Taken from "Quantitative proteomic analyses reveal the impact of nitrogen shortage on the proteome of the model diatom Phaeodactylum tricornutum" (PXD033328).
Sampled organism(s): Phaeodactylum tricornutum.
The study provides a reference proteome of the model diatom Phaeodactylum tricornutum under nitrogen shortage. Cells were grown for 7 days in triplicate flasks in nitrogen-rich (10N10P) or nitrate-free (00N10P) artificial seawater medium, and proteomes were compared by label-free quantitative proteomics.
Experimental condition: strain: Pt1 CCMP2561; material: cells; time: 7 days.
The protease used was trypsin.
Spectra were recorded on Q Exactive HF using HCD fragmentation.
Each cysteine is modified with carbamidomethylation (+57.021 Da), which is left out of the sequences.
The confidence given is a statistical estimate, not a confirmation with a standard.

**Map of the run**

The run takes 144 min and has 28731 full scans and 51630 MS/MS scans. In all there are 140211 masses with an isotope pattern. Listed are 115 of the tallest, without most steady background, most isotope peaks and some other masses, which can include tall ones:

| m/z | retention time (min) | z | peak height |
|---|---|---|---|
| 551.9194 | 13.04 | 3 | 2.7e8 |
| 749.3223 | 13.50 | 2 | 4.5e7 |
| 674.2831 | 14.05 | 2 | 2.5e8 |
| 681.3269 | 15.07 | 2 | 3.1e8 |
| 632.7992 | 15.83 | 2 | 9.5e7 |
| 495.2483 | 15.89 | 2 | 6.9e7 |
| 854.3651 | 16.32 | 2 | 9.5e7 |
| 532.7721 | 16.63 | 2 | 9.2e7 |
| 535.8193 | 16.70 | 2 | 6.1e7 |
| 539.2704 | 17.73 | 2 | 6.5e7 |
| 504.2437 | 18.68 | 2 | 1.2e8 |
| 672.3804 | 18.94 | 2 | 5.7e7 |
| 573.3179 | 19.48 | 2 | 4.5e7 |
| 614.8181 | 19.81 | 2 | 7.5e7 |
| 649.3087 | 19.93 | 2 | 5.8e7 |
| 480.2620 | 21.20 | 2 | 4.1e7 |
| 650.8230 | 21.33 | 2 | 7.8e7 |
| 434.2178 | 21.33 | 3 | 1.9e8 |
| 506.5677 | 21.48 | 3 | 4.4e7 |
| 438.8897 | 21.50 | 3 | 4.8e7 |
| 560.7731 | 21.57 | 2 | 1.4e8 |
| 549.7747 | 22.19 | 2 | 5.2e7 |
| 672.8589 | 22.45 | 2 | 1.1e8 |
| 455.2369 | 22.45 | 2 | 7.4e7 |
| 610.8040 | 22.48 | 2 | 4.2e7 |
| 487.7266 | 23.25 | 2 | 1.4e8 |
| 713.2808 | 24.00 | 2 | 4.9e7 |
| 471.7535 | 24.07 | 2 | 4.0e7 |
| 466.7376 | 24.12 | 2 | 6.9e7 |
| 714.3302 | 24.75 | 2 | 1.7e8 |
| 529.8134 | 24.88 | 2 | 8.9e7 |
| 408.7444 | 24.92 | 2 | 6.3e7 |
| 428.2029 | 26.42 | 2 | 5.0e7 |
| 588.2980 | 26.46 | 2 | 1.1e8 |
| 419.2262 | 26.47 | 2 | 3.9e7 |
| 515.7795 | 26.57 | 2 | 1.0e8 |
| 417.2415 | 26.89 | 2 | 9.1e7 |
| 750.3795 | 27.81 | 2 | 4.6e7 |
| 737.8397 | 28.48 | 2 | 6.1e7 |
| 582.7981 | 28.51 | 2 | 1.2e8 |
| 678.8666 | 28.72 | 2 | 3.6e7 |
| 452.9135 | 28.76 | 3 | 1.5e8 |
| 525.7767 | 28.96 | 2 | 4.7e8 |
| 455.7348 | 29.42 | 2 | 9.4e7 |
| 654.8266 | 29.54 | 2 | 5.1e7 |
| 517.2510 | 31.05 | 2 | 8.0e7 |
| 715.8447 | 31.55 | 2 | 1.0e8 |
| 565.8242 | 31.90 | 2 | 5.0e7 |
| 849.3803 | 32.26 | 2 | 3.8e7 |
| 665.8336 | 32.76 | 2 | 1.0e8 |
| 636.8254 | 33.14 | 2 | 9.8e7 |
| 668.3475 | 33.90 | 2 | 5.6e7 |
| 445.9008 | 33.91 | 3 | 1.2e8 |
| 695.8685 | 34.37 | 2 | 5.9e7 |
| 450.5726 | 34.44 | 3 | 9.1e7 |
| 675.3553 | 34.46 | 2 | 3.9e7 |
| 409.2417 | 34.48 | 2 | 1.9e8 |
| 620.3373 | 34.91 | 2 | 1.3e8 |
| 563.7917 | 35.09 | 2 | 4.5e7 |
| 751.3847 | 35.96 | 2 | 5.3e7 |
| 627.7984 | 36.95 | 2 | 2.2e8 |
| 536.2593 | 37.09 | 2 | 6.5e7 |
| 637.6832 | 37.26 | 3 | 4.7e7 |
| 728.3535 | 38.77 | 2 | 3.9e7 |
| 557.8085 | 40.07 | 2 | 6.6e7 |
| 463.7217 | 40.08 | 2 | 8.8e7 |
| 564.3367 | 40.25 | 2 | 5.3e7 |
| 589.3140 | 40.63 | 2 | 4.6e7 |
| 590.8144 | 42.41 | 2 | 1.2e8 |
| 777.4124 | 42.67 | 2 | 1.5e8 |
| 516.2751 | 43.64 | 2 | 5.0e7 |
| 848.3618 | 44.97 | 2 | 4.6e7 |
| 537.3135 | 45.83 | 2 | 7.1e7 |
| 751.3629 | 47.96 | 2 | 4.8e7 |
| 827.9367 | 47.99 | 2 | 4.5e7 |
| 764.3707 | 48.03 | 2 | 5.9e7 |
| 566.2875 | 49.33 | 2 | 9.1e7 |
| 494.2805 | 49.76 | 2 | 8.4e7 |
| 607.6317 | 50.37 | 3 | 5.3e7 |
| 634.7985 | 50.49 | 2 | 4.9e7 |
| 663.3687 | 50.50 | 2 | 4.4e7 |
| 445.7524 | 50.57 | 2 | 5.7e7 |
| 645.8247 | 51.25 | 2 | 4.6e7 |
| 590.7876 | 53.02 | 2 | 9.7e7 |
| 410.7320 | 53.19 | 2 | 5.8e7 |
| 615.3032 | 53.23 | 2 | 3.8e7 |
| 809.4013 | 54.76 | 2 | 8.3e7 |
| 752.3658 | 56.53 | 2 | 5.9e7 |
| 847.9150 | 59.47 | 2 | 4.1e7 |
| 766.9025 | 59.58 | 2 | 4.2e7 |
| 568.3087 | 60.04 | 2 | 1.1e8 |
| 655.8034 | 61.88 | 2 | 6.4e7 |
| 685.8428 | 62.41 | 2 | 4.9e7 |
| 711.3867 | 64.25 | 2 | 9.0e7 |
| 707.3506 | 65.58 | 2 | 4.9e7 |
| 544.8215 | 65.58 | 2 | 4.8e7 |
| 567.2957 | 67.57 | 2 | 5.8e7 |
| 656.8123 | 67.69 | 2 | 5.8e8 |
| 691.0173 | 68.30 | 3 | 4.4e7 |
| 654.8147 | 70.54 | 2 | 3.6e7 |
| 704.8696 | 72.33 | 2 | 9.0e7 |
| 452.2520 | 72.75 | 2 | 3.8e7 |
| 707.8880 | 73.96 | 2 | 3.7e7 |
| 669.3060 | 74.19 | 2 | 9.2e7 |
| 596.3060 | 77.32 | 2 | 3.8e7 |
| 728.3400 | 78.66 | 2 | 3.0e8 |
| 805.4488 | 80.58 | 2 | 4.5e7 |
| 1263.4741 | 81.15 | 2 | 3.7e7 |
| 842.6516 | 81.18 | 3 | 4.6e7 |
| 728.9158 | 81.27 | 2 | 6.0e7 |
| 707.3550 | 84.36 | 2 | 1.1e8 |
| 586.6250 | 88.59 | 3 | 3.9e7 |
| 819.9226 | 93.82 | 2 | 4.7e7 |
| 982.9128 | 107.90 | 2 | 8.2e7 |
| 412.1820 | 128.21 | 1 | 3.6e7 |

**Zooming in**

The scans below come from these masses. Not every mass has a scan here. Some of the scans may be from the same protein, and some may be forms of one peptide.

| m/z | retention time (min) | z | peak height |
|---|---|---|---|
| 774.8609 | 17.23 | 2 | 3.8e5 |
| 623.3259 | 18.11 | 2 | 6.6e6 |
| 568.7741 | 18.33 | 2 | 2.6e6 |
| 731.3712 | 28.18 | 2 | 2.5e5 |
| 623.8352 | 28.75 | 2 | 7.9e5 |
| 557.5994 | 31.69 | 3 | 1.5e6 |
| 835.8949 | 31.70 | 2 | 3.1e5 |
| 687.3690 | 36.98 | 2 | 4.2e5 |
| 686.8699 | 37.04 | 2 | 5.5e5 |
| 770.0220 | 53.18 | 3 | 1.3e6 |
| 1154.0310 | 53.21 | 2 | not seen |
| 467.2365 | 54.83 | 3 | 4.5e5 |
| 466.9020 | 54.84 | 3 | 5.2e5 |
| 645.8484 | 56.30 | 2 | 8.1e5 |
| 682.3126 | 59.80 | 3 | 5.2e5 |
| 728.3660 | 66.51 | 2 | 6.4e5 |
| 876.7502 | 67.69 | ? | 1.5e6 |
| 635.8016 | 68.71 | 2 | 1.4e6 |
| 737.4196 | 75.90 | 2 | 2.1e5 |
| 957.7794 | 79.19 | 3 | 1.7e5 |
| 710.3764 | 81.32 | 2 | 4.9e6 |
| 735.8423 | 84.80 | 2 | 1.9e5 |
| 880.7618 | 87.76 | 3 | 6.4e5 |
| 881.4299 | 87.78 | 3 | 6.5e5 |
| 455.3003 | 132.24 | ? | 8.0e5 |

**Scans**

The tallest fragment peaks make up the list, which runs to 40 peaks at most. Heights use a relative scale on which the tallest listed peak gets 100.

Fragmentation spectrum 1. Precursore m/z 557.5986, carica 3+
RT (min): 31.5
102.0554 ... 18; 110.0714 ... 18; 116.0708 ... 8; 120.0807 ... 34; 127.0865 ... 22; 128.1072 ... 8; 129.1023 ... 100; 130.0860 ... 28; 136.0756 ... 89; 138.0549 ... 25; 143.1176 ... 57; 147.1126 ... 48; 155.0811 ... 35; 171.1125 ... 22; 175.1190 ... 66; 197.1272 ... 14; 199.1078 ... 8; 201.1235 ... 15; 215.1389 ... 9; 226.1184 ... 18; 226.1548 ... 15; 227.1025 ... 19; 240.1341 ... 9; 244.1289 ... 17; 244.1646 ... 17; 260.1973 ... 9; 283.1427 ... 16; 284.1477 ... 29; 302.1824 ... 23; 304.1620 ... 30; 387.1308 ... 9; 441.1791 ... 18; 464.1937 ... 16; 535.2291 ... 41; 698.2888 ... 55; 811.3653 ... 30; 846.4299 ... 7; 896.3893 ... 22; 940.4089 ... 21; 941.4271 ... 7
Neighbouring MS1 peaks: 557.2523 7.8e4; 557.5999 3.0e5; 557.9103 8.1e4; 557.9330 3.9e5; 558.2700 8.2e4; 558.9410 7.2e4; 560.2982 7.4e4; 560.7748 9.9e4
Peptide call: AVPGYDKELYACER [0.99]
Assignments: 136.0756 immonium Y, 175.1190 y1+, 143.1176 a2+, 698.2888 y5+, 535.2291 y4+, 155.0811 int(PG), 811.3653 y6+, 304.1620 y2+, 127.0865 int(PG-CO), 171.1125 b2+, 940.4089 y7+, 102.0554 immonium E, 244.1289 int(DK), 464.1937 y3+, 197.1272 int(VP)

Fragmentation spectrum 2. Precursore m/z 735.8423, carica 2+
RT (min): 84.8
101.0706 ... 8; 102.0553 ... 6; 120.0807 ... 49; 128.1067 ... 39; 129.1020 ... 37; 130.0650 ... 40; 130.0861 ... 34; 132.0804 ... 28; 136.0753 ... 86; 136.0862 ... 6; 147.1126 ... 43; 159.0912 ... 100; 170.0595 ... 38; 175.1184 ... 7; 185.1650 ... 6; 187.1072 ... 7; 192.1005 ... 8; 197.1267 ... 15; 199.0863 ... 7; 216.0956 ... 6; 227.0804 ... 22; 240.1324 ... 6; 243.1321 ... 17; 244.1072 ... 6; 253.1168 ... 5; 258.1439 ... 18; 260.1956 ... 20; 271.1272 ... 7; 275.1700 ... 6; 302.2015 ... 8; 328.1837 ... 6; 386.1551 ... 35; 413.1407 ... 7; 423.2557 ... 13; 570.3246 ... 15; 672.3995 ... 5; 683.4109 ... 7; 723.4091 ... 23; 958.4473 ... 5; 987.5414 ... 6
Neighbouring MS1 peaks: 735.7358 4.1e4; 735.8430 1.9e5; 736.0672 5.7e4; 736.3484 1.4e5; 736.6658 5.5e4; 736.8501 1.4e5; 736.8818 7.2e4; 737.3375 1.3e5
Peptide call: WGADDNELFYLK [0.90]
Assignments: 159.0912 immonium W, 136.0753 immonium Y, 120.0807 immonium F, 147.1126 y1+, 129.1020 y1-H2O+, 130.0861 y1-NH3+, 260.1956 y2+, 243.1321 int(EL), 570.3246 y4+, 423.2557 y3+, 683.4109 y5+, 244.1072 b2+, 102.0553 immonium E

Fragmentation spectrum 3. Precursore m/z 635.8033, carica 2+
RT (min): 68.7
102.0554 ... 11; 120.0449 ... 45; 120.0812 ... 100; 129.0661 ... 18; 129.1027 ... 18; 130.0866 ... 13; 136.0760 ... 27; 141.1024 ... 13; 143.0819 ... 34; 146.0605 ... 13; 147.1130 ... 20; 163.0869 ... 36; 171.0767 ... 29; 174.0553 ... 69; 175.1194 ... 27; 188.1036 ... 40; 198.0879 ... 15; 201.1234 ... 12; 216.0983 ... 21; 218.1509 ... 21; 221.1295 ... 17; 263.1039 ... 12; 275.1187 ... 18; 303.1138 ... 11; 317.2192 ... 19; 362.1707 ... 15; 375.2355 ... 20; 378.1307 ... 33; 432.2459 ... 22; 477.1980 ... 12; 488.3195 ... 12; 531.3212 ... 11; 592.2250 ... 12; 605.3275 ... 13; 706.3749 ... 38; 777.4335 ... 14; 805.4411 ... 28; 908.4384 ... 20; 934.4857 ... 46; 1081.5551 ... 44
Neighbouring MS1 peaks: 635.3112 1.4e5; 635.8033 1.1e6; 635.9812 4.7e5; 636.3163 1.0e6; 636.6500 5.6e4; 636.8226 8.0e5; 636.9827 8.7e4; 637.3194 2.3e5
Peptide call: NTFDDFVDVAK [0.99]
Assignments: 120.0812 immonium F, 188.1036 a2+, 378.1307 int(FDD), 432.2459 y4+, 216.0983 b2+, 218.1509 y2+, 908.4384 y8+, 147.1130 y1+, 317.2192 y3+, 129.1027 y1-H2O+, 198.0879 b2-H2O+, 362.1707 int(DFV), 130.0866 y1-NH3+, 477.1980 int(DDFV), 201.1234 y2-NH3+

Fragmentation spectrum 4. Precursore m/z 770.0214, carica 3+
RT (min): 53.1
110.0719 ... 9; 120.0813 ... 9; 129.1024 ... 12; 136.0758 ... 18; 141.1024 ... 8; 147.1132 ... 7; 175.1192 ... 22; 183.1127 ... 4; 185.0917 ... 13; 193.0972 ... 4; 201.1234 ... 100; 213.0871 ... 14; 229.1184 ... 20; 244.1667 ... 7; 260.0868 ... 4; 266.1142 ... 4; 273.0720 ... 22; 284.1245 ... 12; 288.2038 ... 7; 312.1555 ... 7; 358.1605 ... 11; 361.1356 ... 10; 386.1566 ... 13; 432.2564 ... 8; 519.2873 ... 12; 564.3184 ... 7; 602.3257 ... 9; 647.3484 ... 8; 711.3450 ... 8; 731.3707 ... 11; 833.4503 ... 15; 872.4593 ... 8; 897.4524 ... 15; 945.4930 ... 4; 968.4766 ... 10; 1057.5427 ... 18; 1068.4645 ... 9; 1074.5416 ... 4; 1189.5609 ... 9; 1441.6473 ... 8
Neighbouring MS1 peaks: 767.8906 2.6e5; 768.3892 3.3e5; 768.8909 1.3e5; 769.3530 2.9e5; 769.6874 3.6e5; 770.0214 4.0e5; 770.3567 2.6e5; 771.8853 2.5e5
Peptide call: DLTSGDIVDHDETLEM[+15.9949]SGSIR isolated at M+2 [0.90]
Assignments: 201.1234 a2+, 175.1192 y1+, 229.1184 b2+, 519.2873 y5+, 731.3707 y7-CH4SO+, 361.1356 int(TSGD), 110.0719 immonium H, 602.3257 y6-CH4SO+, 1441.6473 y13-CH4SO+, 432.2564 y4+, 312.1555 b3-H2O+, 288.2038 y2+, 260.0868 int(SGD), 1074.5416 y10-CH4SO+

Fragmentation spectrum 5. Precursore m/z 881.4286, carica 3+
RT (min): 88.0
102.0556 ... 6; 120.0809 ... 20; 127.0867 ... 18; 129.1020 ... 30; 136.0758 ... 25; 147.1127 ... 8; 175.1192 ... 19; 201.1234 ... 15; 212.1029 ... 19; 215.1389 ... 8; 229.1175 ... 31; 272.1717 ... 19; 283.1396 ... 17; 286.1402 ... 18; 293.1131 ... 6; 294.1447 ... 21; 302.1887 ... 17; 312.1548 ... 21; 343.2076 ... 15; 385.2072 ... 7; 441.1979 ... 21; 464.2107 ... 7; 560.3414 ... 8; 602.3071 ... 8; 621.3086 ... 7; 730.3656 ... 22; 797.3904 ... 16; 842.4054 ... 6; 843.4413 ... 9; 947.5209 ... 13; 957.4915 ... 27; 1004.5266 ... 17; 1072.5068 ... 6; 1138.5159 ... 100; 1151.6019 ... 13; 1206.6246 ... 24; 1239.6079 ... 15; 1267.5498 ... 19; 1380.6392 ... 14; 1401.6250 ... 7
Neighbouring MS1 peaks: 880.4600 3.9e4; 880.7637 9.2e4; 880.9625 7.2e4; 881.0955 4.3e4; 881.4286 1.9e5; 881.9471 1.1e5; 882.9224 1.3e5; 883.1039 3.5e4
Peptide call: ETSEIHFLDLTDPNANLQCVAPR isolated at M+2 [0.90]
Assignments: 957.4915 y8+, 730.3656 y6+, 120.0809 immonium F, 272.1717 y2+, 175.1192 y1+, 283.1396 int(PNA), 343.2076 y3+, 1239.6079 y11+, 843.4413 y7+, 602.3071 y5+, 1072.5068 b9+, 842.4054 b15++, 102.0556 a1+

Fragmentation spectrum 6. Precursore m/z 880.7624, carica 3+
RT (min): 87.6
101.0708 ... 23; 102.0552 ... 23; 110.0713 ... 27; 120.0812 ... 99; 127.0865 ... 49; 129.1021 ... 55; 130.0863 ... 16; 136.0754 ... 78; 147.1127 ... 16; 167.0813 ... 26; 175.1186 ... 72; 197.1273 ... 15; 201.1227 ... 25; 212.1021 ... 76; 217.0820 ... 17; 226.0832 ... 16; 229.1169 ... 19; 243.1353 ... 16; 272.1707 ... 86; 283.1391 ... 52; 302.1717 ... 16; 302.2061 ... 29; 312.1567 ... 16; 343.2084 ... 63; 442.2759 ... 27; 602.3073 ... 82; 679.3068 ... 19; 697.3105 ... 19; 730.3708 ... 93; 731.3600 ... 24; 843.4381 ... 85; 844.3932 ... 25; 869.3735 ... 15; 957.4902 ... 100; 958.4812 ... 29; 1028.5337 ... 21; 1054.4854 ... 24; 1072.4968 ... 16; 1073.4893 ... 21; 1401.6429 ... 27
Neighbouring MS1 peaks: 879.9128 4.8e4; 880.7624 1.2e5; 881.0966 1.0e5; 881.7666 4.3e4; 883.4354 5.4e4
Peptide call: ETSEIHFLDLTDPNANLQCVAPR [0.99]
Assignments: 957.4902 y8+, 120.0812 immonium F, 730.3708 y6+, 272.1707 y2+, 843.4381 y7+, 602.3073 y5+, 212.1021 int(PN), 175.1186 y1+, 343.2084 y3+, 283.1391 int(PNA), 442.2759 y4+, 110.0713 immonium H, 1401.6429 b12+, 201.1227 int(LD-CO), 844.3932 b7+, 1054.4854 b9-H2O+, 102.0552 a1+, 101.0708 immonium Q, 1028.5337 y9+, 679.3068 b6-H2O+, 697.3105 b6+, 229.1169 int(LD), 217.0820 int(SE), 243.1353 int(EI), 1072.4968 b9+

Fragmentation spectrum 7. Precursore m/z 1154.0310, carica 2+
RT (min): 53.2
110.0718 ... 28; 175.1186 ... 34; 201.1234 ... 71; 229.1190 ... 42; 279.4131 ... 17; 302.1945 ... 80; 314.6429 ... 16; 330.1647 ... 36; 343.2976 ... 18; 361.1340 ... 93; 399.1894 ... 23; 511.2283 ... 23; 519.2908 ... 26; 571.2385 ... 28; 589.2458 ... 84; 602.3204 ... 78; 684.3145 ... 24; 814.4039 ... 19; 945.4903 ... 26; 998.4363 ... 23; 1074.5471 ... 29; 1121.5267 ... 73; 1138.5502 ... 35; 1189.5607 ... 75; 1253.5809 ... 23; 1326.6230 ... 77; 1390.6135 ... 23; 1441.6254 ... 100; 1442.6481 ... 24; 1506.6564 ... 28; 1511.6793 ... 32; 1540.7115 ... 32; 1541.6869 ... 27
Peptide call: DLTSGDIVDHDETLEM[+15.9949]SGSIR isolated at M+1 [0.90]
Assignments: 361.1340 int(TSGD), 589.2458 b6+, 602.3204 y6-CH4SO+, 1326.6230 y12-CH4SO+, 1189.5607 y11-CH4SO+, 1121.5267 y10-NH3+, 201.1234 a2+, 229.1190 b2+, 330.1647 b3+, 1138.5502 y10+, 175.1186 y1+, 1511.6793 b14+, 1074.5471 y10-CH4SO+, 110.0718 immonium H, 571.2385 b6-H2O+, 519.2908 y5+, 684.3145 b7-H2O+, 399.1894 b4-H2O+, 1390.6135 y12+, 1253.5809 y11+

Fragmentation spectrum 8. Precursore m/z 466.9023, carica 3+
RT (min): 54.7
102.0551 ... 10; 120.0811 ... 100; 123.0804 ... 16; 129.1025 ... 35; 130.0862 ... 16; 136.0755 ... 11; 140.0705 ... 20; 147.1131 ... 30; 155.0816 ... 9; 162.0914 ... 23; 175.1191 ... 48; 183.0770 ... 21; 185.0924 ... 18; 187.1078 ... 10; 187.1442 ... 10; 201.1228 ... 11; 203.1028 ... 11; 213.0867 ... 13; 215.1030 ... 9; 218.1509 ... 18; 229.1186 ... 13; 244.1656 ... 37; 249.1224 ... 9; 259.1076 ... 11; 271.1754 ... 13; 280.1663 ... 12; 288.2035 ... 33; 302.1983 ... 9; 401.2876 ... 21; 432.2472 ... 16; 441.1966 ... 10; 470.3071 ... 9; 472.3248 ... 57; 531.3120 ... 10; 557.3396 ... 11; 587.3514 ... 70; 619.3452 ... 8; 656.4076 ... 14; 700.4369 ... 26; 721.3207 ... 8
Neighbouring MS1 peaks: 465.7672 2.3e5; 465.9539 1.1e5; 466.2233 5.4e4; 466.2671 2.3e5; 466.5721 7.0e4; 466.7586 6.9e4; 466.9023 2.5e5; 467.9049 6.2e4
Against scan 3, this peptide measures about 128.09 Da heavier. Recurring here: that scan's y1+, y2+ and y4+.
Peptide call: KNTFDDFVDVAK [0.90]
Assignments: 120.0811 immonium F, 129.1025 y1-H2O+, 147.1131 y1+, 218.1509 y2+, 432.2472 y4+, 130.0862 y1-NH3+, 201.1228 y2-NH3+, 531.3120 y5+, 721.3207 b6+

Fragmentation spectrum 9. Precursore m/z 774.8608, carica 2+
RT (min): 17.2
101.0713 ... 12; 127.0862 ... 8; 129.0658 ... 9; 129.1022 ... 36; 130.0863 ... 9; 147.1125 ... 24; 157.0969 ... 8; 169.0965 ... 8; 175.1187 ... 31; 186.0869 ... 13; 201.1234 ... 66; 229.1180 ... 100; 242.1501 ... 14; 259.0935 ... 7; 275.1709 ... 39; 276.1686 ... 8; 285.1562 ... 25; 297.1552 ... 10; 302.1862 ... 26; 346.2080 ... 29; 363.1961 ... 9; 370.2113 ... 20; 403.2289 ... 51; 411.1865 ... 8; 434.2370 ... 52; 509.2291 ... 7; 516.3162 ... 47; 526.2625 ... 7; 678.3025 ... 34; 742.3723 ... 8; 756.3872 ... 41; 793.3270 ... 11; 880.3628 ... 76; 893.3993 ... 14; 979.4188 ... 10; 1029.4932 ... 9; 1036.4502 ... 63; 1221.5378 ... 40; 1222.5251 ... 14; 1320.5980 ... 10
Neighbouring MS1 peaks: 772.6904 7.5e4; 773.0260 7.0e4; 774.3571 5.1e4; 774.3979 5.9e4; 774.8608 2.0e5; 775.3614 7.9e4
Peptide call: VEVGQGVSDEDASTR [0.99]
Assignments: 229.1180 b2+, 880.3628 y8+, 201.1234 a2+, 1036.4502 y10+, 434.2370 y4+, 756.3872 b8+, 1221.5378 y12+, 129.1022 int(VG-CO), 678.3025 y6+, 175.1187 y1+, 285.1562 int(VGQ), 186.0869 int(GQ), 101.0713 immonium Q, 793.3270 y7+, 1320.5980 y13+, 979.4188 y9+, 363.1961 y3+, 157.0969 int(VG), 276.1686 y2+

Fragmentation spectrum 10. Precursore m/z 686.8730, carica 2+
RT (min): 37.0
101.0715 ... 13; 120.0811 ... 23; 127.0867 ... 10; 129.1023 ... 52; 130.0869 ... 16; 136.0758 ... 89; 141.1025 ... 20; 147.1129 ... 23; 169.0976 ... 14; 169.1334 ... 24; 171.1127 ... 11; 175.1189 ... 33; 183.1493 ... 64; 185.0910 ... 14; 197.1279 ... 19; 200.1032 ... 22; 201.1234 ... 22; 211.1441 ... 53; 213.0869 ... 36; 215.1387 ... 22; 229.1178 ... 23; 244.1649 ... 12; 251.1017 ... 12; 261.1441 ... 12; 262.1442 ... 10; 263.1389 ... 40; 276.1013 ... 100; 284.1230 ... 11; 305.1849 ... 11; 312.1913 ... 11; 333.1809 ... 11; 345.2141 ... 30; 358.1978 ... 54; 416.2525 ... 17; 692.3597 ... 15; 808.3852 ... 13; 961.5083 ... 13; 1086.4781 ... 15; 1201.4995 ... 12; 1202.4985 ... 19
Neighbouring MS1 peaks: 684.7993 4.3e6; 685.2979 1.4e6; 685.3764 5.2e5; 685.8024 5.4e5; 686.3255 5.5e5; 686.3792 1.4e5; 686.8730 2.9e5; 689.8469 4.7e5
Peptide call: AGALETVSVEAPTK [0.90]
Assignments: 129.1023 y1-H2O+, 345.2141 y3+, 147.1129 y1+, 200.1032 b3+, 416.2525 y4+, 130.0869 y1-NH3+, 101.0715 a2+

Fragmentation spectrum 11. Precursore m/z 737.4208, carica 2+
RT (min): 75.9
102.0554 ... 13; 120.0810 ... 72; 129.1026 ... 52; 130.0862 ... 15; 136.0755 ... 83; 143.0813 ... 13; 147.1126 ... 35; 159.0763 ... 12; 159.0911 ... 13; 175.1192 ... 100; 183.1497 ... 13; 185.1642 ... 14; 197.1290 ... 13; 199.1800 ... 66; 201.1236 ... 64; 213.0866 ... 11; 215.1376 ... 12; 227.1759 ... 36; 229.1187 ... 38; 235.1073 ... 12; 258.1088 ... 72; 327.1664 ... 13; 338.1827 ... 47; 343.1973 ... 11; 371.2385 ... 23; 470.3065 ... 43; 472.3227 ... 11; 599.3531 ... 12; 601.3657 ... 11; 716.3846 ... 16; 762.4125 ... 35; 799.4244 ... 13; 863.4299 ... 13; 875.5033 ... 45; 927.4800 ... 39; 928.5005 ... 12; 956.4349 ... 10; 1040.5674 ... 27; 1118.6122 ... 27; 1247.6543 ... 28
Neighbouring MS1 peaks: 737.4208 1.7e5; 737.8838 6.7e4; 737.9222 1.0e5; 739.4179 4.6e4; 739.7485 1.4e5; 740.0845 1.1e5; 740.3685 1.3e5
Peptide call: LLESGVLYEVPVR [0.99]
Assignments: 175.1192 y1+, 136.0755 immonium Y, 199.1800 a2+, 201.1236 int(EV-CO), 875.5033 b8+, 470.3065 y4+, 229.1187 int(EV), 227.1759 b2+, 762.4125 y6+, 1247.6543 y11+, 1118.6122 y10+, 371.2385 y3+, 102.0554 immonium E, 197.1290 int(VP), 599.3531 y5+
Probably co-isolated: AADLLQM[+15.9949]DEALLR, 2+, precursor 737.89. Ions: 143.0813 b2+, 258.1088 b3+, 472.3227 y4+, 601.3657 y5+, 863.4299 y7+

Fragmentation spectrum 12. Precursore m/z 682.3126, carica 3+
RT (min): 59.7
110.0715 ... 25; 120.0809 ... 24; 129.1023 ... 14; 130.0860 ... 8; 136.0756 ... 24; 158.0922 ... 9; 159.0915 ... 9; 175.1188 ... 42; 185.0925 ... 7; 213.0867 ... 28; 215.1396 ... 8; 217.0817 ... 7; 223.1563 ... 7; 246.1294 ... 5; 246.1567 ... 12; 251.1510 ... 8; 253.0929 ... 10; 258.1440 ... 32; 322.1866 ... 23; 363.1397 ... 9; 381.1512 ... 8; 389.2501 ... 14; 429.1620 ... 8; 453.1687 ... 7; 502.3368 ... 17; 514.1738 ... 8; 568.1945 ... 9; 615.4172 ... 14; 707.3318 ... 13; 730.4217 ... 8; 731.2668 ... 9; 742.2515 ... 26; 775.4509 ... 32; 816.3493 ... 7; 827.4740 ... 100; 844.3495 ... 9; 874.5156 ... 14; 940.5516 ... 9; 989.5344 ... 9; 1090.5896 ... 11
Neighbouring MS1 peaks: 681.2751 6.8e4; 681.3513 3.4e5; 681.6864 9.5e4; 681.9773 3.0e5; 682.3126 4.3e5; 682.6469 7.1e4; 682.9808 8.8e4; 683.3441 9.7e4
Peptide call: HDQCSNPDTDVCLLTLR isolated at M+1 [0.99]
Assignments: 175.1188 y1+, 775.4509 y6+, 742.2515 b6+, 110.0715 immonium H, 502.3368 y4+, 874.5156 y7+, 615.4172 y5+, 389.2501 y3+, 1090.5896 y9+, 253.0929 b2+, 158.0922 y1-NH3+, 989.5344 y8+, 363.1397 b3-H2O+, 381.1512 b3+, 429.1620 int(PDTD)

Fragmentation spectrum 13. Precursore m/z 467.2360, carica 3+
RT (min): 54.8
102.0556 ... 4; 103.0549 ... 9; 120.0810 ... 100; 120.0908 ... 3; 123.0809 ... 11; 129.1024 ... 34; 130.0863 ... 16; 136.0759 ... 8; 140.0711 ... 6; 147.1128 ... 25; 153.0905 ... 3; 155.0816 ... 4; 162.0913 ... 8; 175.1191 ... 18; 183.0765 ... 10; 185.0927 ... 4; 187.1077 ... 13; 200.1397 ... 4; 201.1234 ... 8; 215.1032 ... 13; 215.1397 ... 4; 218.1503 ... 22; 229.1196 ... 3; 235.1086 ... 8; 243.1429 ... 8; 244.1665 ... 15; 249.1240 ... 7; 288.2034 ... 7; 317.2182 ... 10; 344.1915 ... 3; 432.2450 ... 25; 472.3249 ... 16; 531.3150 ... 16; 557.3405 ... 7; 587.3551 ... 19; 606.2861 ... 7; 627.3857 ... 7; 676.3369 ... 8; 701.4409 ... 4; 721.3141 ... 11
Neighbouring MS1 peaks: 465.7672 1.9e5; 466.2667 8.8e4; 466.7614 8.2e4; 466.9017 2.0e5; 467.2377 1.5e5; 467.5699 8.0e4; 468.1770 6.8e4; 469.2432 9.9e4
Peptide call: KNTFDDFVDVAK isolated at M+1 [0.99]
Assignments: 120.0810 immonium F, 129.1024 y1-H2O+, 147.1128 y1+, 432.2450 y4+, 218.1503 y2+, 531.3150 y5+, 130.0863 y1-NH3+, 215.1032 int(VD), 187.1077 int(VD-CO), 721.3141 b6+, 317.2182 y3+, 201.1234 y2-NH3+, 243.1429 b2+, 249.1240 int(TF), 606.2861 b5+, 200.1397 y2-H2O+, 344.1915 b3+

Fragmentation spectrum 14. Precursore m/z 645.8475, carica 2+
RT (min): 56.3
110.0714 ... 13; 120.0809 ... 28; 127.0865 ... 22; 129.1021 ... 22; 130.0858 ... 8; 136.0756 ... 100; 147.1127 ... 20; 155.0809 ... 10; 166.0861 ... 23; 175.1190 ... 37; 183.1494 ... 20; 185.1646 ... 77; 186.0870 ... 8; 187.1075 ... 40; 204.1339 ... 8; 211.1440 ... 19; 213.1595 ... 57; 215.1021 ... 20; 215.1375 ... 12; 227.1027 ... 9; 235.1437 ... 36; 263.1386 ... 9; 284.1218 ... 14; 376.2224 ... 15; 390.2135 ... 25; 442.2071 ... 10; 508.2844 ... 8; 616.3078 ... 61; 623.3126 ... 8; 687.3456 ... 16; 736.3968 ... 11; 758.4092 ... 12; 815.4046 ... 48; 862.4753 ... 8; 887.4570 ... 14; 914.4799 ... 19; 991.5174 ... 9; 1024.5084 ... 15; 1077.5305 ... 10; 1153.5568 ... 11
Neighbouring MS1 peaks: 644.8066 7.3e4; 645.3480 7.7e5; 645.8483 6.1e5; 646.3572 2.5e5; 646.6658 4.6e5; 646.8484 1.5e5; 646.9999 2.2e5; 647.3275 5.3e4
Peptide call: VIYVGAAPEGWK isolated at M+1 [0.99]
Assignments: 136.0756 immonium Y, 185.1646 a2+, 616.3078 y5+, 213.1595 b2+, 815.4046 y8+, 235.1437 int(YV-CO), 390.2135 y3+, 129.1021 y1-H2O+, 147.1127 y1+, 914.4799 y9+, 687.3456 y6+, 376.2224 b3+, 284.1218 int(PEG), 1077.5305 y10+, 263.1386 int(YV), 227.1027 int(PE), 130.0858 y1-NH3+

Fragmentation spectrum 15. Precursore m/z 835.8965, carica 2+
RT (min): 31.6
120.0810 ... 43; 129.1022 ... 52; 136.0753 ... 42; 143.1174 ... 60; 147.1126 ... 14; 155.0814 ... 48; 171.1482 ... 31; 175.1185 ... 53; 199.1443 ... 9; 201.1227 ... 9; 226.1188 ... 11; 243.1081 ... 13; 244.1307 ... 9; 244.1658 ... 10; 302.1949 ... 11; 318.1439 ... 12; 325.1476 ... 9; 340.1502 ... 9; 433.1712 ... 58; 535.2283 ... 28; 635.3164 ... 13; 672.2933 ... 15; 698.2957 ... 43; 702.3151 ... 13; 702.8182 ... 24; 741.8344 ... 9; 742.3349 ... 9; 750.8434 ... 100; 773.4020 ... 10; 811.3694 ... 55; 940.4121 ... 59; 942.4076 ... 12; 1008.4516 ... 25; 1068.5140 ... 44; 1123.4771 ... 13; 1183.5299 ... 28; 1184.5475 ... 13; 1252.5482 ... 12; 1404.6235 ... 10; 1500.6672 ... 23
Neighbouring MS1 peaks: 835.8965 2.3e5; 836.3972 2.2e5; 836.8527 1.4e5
Same neutral mass as scan 1, at another charge and at about the same time. The peaks in common include scan 1's y1+, y4+, y5+, y6+ and y7+.
Peptide call: AVPGYDKELYACER [0.99]
Assignments: 750.8434 y12++, 143.1174 a2+, 940.4121 y7+, 433.1712 int(PGYD), 811.3694 y6+, 175.1185 y1+, 155.0814 int(PG), 1068.5140 y8+, 698.2957 y5+, 136.0753 immonium Y, 535.2283 y4+, 1183.5299 y9+, 1500.6672 y12+, 702.3151 y11++, 318.1439 int(PGY), 244.1307 int(DK), 742.3349 y12-NH3++, 741.8344 y12-H2O++

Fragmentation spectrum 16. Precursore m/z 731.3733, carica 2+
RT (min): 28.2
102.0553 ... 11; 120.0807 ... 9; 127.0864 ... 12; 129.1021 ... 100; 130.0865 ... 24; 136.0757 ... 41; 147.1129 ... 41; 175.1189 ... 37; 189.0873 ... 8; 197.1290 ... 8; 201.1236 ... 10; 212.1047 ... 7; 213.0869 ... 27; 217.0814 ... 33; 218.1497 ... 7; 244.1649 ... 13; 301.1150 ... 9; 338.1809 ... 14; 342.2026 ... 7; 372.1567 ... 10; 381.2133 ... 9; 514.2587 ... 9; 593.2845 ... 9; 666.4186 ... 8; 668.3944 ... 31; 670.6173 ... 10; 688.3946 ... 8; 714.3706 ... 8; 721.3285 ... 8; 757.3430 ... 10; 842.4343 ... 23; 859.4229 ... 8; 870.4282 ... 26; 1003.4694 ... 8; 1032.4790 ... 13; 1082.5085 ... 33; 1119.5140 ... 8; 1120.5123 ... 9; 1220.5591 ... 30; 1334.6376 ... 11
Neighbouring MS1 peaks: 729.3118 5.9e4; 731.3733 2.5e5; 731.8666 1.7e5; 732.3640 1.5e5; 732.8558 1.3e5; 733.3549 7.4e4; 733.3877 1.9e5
Peptide call: KLTSPDVLSCEGR [0.90]
Assignments: 175.1189 y1+, 1220.5591 y11+, 1032.4790 y9+, 102.0553 immonium E, 1120.5123 y10+ M+1, 721.3285 y6+, 1119.5140 y10+

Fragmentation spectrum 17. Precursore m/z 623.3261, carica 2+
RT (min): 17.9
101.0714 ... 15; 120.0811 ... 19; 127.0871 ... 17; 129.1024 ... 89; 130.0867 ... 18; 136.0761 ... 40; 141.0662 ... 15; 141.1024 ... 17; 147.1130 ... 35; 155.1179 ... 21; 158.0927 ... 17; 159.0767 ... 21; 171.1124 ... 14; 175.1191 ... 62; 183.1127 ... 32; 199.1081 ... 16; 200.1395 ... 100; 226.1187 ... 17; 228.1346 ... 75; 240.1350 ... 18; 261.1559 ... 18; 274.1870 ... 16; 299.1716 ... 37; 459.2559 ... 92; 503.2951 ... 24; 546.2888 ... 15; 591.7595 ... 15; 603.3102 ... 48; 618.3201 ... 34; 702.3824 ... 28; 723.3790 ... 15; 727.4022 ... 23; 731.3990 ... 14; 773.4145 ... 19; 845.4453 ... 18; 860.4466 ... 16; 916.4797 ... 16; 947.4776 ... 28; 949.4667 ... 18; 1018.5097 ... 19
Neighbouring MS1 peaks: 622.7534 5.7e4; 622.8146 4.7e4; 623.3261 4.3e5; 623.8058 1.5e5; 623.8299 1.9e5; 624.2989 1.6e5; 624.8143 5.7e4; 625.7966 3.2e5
Peptide call: NLASSAVGSPTGGK [0.99]
Assignments: 200.1395 a2+, 459.2559 y5+, 129.1024 y1-H2O+, 228.1346 b2+, 603.3102 y7+, 299.1716 b3+, 147.1130 y1+, 702.3824 y8+, 947.4776 y11+, 159.0767 int(AS), 1018.5097 y12+, 773.4145 y9+, 261.1559 y3+, 130.0867 y1-NH3+, 199.1081 int(PT), 860.4466 y10+, 141.0662 int(AS-H2O), 546.2888 y6+, 171.1124 int(AV)

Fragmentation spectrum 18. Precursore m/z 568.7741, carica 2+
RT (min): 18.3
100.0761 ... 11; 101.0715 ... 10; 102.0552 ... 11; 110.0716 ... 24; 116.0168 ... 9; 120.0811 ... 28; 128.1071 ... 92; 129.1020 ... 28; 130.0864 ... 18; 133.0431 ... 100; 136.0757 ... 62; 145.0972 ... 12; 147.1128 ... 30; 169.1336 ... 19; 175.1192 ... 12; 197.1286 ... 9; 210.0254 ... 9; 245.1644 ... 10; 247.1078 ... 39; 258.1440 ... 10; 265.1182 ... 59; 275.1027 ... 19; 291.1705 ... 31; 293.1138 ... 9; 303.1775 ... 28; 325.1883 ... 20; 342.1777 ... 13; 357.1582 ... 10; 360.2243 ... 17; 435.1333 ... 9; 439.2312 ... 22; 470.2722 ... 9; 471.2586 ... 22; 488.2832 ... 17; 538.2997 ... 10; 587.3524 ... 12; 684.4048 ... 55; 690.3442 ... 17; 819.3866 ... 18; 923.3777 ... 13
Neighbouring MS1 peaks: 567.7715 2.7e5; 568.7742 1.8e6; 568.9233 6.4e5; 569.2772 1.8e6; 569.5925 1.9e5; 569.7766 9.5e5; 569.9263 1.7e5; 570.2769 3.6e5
Peptide call: EYCPVQNVK [0.99]
Assignments: 133.0431 immonium C(cam), 136.0757 immonium Y, 265.1182 a2+, 684.4048 y6+, 147.1128 y1+, 129.1020 y1-H2O+, 471.2586 y4-NH3+, 439.2312 int(PVQN), 325.1883 int(PVQ), 275.1027 b2-H2O+, 130.0864 y1-NH3+, 488.2832 y4+, 360.2243 y3+, 342.1777 int(VQN), 587.3524 y5+, 102.0552 a1+, 538.2997 int(PVQNV), 357.1582 int(CPV), 101.0715 immonium Q, 470.2722 y4-H2O+, 293.1138 b2+, 435.1333 b3-H2O+

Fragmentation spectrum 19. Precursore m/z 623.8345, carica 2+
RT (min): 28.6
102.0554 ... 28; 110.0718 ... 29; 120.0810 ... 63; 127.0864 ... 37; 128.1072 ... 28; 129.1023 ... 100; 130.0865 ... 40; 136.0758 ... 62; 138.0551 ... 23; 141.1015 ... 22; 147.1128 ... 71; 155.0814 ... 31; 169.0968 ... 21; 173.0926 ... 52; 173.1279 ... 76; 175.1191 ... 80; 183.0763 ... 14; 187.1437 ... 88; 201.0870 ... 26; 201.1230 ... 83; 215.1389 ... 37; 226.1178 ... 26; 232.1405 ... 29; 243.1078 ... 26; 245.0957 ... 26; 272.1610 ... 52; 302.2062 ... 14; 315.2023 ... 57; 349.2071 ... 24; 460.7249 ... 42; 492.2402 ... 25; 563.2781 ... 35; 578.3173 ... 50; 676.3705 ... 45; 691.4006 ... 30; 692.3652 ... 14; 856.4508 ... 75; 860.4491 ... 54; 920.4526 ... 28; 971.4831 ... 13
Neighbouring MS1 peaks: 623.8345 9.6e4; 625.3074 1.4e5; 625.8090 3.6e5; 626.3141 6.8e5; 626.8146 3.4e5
Peptide call: EAAGNLLTQTTK [0.90]
Assignments: 129.1023 y1-H2O+, 147.1128 y1+, 173.0926 a2+, 578.3173 y5+, 130.0865 y1-NH3+, 691.4006 y6+, 102.0554 a1+, 201.0870 b2+, 349.2071 y3+, 183.0763 b2-H2O+

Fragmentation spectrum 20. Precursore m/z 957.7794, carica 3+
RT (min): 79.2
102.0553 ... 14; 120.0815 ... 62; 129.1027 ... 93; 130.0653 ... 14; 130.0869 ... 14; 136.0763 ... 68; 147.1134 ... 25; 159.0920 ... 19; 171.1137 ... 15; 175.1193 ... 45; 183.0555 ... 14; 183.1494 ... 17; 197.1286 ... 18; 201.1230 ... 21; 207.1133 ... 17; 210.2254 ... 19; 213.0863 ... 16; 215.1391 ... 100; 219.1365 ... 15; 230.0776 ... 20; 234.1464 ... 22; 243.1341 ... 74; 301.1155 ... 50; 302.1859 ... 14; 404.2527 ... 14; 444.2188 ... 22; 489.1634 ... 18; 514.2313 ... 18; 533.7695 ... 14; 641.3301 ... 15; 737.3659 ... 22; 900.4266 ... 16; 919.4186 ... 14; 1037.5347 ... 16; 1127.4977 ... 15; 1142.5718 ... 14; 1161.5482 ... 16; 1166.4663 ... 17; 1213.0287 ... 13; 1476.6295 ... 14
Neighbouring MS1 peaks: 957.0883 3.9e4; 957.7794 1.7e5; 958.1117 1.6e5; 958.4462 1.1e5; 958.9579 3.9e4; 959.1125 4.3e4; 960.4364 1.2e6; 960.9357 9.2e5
Peptide call: LGNNDPDEM[+15.9949]LLEEKDELYWM[+15.9949]GISK [0.90]
Assignments: 129.1027 y1-H2O+, 136.0763 immonium Y, 147.1134 y1+, 234.1464 y2+, 737.3659 y6+, 159.0920 immonium W, 514.2313 b5+, 900.4266 y7+, 171.1137 b2+, 130.0869 y1-NH3+, 404.2527 y4+, 1142.5718 y9+, 102.0553 immonium E

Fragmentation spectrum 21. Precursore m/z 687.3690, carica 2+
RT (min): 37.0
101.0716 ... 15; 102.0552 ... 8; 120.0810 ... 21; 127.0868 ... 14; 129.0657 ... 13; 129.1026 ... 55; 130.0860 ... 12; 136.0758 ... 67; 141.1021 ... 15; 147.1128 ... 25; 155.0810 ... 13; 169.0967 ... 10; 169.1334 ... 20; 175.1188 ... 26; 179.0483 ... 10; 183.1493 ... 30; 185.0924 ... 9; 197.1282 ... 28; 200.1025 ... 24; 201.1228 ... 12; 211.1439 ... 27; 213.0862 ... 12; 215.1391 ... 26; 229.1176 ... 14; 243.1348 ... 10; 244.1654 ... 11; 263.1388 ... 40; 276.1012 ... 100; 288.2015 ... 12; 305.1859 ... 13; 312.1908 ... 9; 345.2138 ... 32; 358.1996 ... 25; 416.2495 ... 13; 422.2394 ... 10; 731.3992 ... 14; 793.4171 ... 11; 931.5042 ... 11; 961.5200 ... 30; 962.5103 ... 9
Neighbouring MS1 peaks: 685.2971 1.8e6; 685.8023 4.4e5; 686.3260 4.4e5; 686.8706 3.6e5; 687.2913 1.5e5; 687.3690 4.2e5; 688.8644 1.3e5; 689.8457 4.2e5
Peptide call: AGALETVSVEAPTK isolated at M+1 [0.99]
Assignments: 129.1026 y1-H2O+, 345.2138 y3+, 147.1128 y1+, 200.1025 b3+, 101.0716 a2+, 731.3992 y7+, 416.2495 y4+, 129.0657 b2+, 130.0860 y1-NH3+, 931.5042 y9+, 102.0552 immonium E

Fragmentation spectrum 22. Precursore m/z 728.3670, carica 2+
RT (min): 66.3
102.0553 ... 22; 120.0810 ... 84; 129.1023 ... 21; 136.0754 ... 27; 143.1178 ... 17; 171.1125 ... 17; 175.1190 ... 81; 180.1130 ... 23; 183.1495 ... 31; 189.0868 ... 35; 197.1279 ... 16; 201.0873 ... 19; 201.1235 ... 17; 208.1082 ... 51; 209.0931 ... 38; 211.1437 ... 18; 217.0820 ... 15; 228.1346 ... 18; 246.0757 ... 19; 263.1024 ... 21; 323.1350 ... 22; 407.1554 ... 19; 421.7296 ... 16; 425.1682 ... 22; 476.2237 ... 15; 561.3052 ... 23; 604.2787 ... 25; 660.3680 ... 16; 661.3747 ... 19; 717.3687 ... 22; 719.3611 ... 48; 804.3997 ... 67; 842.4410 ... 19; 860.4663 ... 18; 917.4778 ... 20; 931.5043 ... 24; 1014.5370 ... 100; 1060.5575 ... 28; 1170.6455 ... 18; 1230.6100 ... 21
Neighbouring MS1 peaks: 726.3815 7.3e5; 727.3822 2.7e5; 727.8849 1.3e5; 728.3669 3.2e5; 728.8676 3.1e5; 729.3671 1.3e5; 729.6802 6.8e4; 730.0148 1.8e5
Peptide call: QPDTPLSIQWDR [0.99]
Assignments: 1014.5370 y8+, 175.1190 y1+, 804.3997 y6+, 208.1082 b2-H2O+, 719.3611 precursor-H2O++, 209.0931 b2-NH3+, 189.0868 int(DT-CO), 183.1495 int(PL-CO), 604.2787 y4+, 323.1350 b3-H2O+, 717.3687 y5+, 425.1682 b4-NH3+, 1230.6100 y10+, 917.4778 y7+, 211.1437 int(PL), 201.1235 int(LS), 476.2237 y3+, 217.0820 int(DT)

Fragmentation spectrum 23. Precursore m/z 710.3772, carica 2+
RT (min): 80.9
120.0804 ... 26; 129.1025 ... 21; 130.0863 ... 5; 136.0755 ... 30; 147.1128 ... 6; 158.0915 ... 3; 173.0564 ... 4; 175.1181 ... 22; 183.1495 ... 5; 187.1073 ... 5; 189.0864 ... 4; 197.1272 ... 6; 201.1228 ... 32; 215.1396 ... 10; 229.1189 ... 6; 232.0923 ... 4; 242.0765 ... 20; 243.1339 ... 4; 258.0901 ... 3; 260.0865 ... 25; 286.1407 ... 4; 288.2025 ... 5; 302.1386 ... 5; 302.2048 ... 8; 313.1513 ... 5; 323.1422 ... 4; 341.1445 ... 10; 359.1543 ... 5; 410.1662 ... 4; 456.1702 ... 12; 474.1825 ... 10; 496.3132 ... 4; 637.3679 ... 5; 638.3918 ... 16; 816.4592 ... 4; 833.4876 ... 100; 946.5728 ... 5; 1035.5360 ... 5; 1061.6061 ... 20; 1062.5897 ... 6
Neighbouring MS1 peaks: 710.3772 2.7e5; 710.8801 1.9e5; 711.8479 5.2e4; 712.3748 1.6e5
Peptide call: DGSVDIPVSLVYR [0.99]
Assignments: 833.4876 y7+, 201.1228 int(SL), 136.0755 immonium Y, 260.0865 b3+, 175.1181 y1+, 1061.6061 y9+, 242.0765 b3-H2O+, 456.1702 b5-H2O+, 341.1445 b4-H2O+, 474.1825 b5+, 229.1189 int(DI), 197.1272 int(PV), 187.1073 int(SV), 946.5728 y8+, 359.1543 b4+, 637.3679 y5+, 496.3132 int(PVSLV), 232.0923 a3+, 173.0564 b2+, 816.4592 y7-NH3+, 158.0915 y1-NH3+

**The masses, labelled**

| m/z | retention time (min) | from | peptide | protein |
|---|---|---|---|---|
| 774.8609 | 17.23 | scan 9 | VEVGQGVSDEDASTR | Uncharacterized protein (A0A8J9S5D5) |
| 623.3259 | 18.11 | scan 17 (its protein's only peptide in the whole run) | NLASSAVGSPTGGK | WW domain-containing protein (B5Y5W1) (rests on one peptide) |
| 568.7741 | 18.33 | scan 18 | EYCPVQNVK | Prolyl endopeptidase (B7GEE0) |
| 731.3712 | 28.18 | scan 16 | KLTSPDVLSCEGR | Prolyl endopeptidase (B7GEE0) |
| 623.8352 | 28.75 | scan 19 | EAAGNLLTQTTK | Ubiquitin carboxyl-terminal hydrolase (B7FRR1) |
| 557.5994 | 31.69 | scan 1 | AVPGYDKELYACER | Prolyl endopeptidase (B7GEE0) |
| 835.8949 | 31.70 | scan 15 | AVPGYDKELYACER | Prolyl endopeptidase (B7GEE0) |
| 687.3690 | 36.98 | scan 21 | AGALETVSVEAPTK isolated at M+1 | Ubiquitin carboxyl-terminal hydrolase (B7FRR1) |
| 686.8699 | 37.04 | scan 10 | AGALETVSVEAPTK | Ubiquitin carboxyl-terminal hydrolase (B7FRR1) |
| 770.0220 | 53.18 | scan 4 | DLTSGDIVDHDETLEM[+15.9949]SGSIR isolated at M+2 | Prolyl endopeptidase (B7GEE0) |
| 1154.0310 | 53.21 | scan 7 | DLTSGDIVDHDETLEM[+15.9949]SGSIR isolated at M+1 | Prolyl endopeptidase (B7GEE0) |
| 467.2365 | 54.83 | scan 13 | KNTFDDFVDVAK isolated at M+1 | Prolyl endopeptidase (B7GEE0) |
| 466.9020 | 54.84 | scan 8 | KNTFDDFVDVAK | Prolyl endopeptidase (B7GEE0) |
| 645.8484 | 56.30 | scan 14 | VIYVGAAPEGWK isolated at M+1 | Prolyl endopeptidase (B7GEE0) |
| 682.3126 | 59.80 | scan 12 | HDQCSNPDTDVCLLTLR isolated at M+1 | N-acetyltransferase domain-containing protein (A0A8J9SDX6) |
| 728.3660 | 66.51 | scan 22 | QPDTPLSIQWDR | Prolyl endopeptidase (B7GEE0) |
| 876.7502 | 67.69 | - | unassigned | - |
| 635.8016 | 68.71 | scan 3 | NTFDDFVDVAK | Prolyl endopeptidase (B7GEE0) |
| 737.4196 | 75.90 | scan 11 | LLESGVLYEVPVR | Uncharacterized protein (A0A8J9S5D5) |
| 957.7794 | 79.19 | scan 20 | LGNNDPDEM[+15.9949]LLEEKDELYWM[+15.9949]GISK | Prolyl endopeptidase (B7GEE0) |
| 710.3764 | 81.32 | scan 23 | DGSVDIPVSLVYR | Prolyl endopeptidase (B7GEE0) |
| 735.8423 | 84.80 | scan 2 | WGADDNELFYLK | Prolyl endopeptidase (B7GEE0) |
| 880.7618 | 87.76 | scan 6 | ETSEIHFLDLTDPNANLQCVAPR | Prolyl endopeptidase (B7GEE0) |
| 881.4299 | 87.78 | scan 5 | ETSEIHFLDLTDPNANLQCVAPR isolated at M+2 | Prolyl endopeptidase (B7GEE0) |
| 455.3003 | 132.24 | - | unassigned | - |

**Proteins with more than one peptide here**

- Scans 1, 2, 3, 4, 5, 6, 7, 8, 13, 14, 15, 16, 18, 20, 22 and 23: 12 peptides of Prolyl endopeptidase (PHATRDRAFT_24161, B7GEE0). These scans cover residues 87-98, 204-215, 273-305, 320-343, 358-380, 533-546, 553-565, 639-650, 657-669 and 732-740 of its 812 residues.
- Scans 9 and 11: 2 peptides of Uncharacterized protein (PTTT1_LOCUS23347, A0A8J9S5D5). These scans cover residues 65-77 and 103-117 of its 163 residues.
- Scans 10, 19 and 21: 2 peptides of Ubiquitin carboxyl-terminal hydrolase (PHATRDRAFT_18008, B7FRR1). These scans cover residues 77-90 and 381-392 of its 844 residues.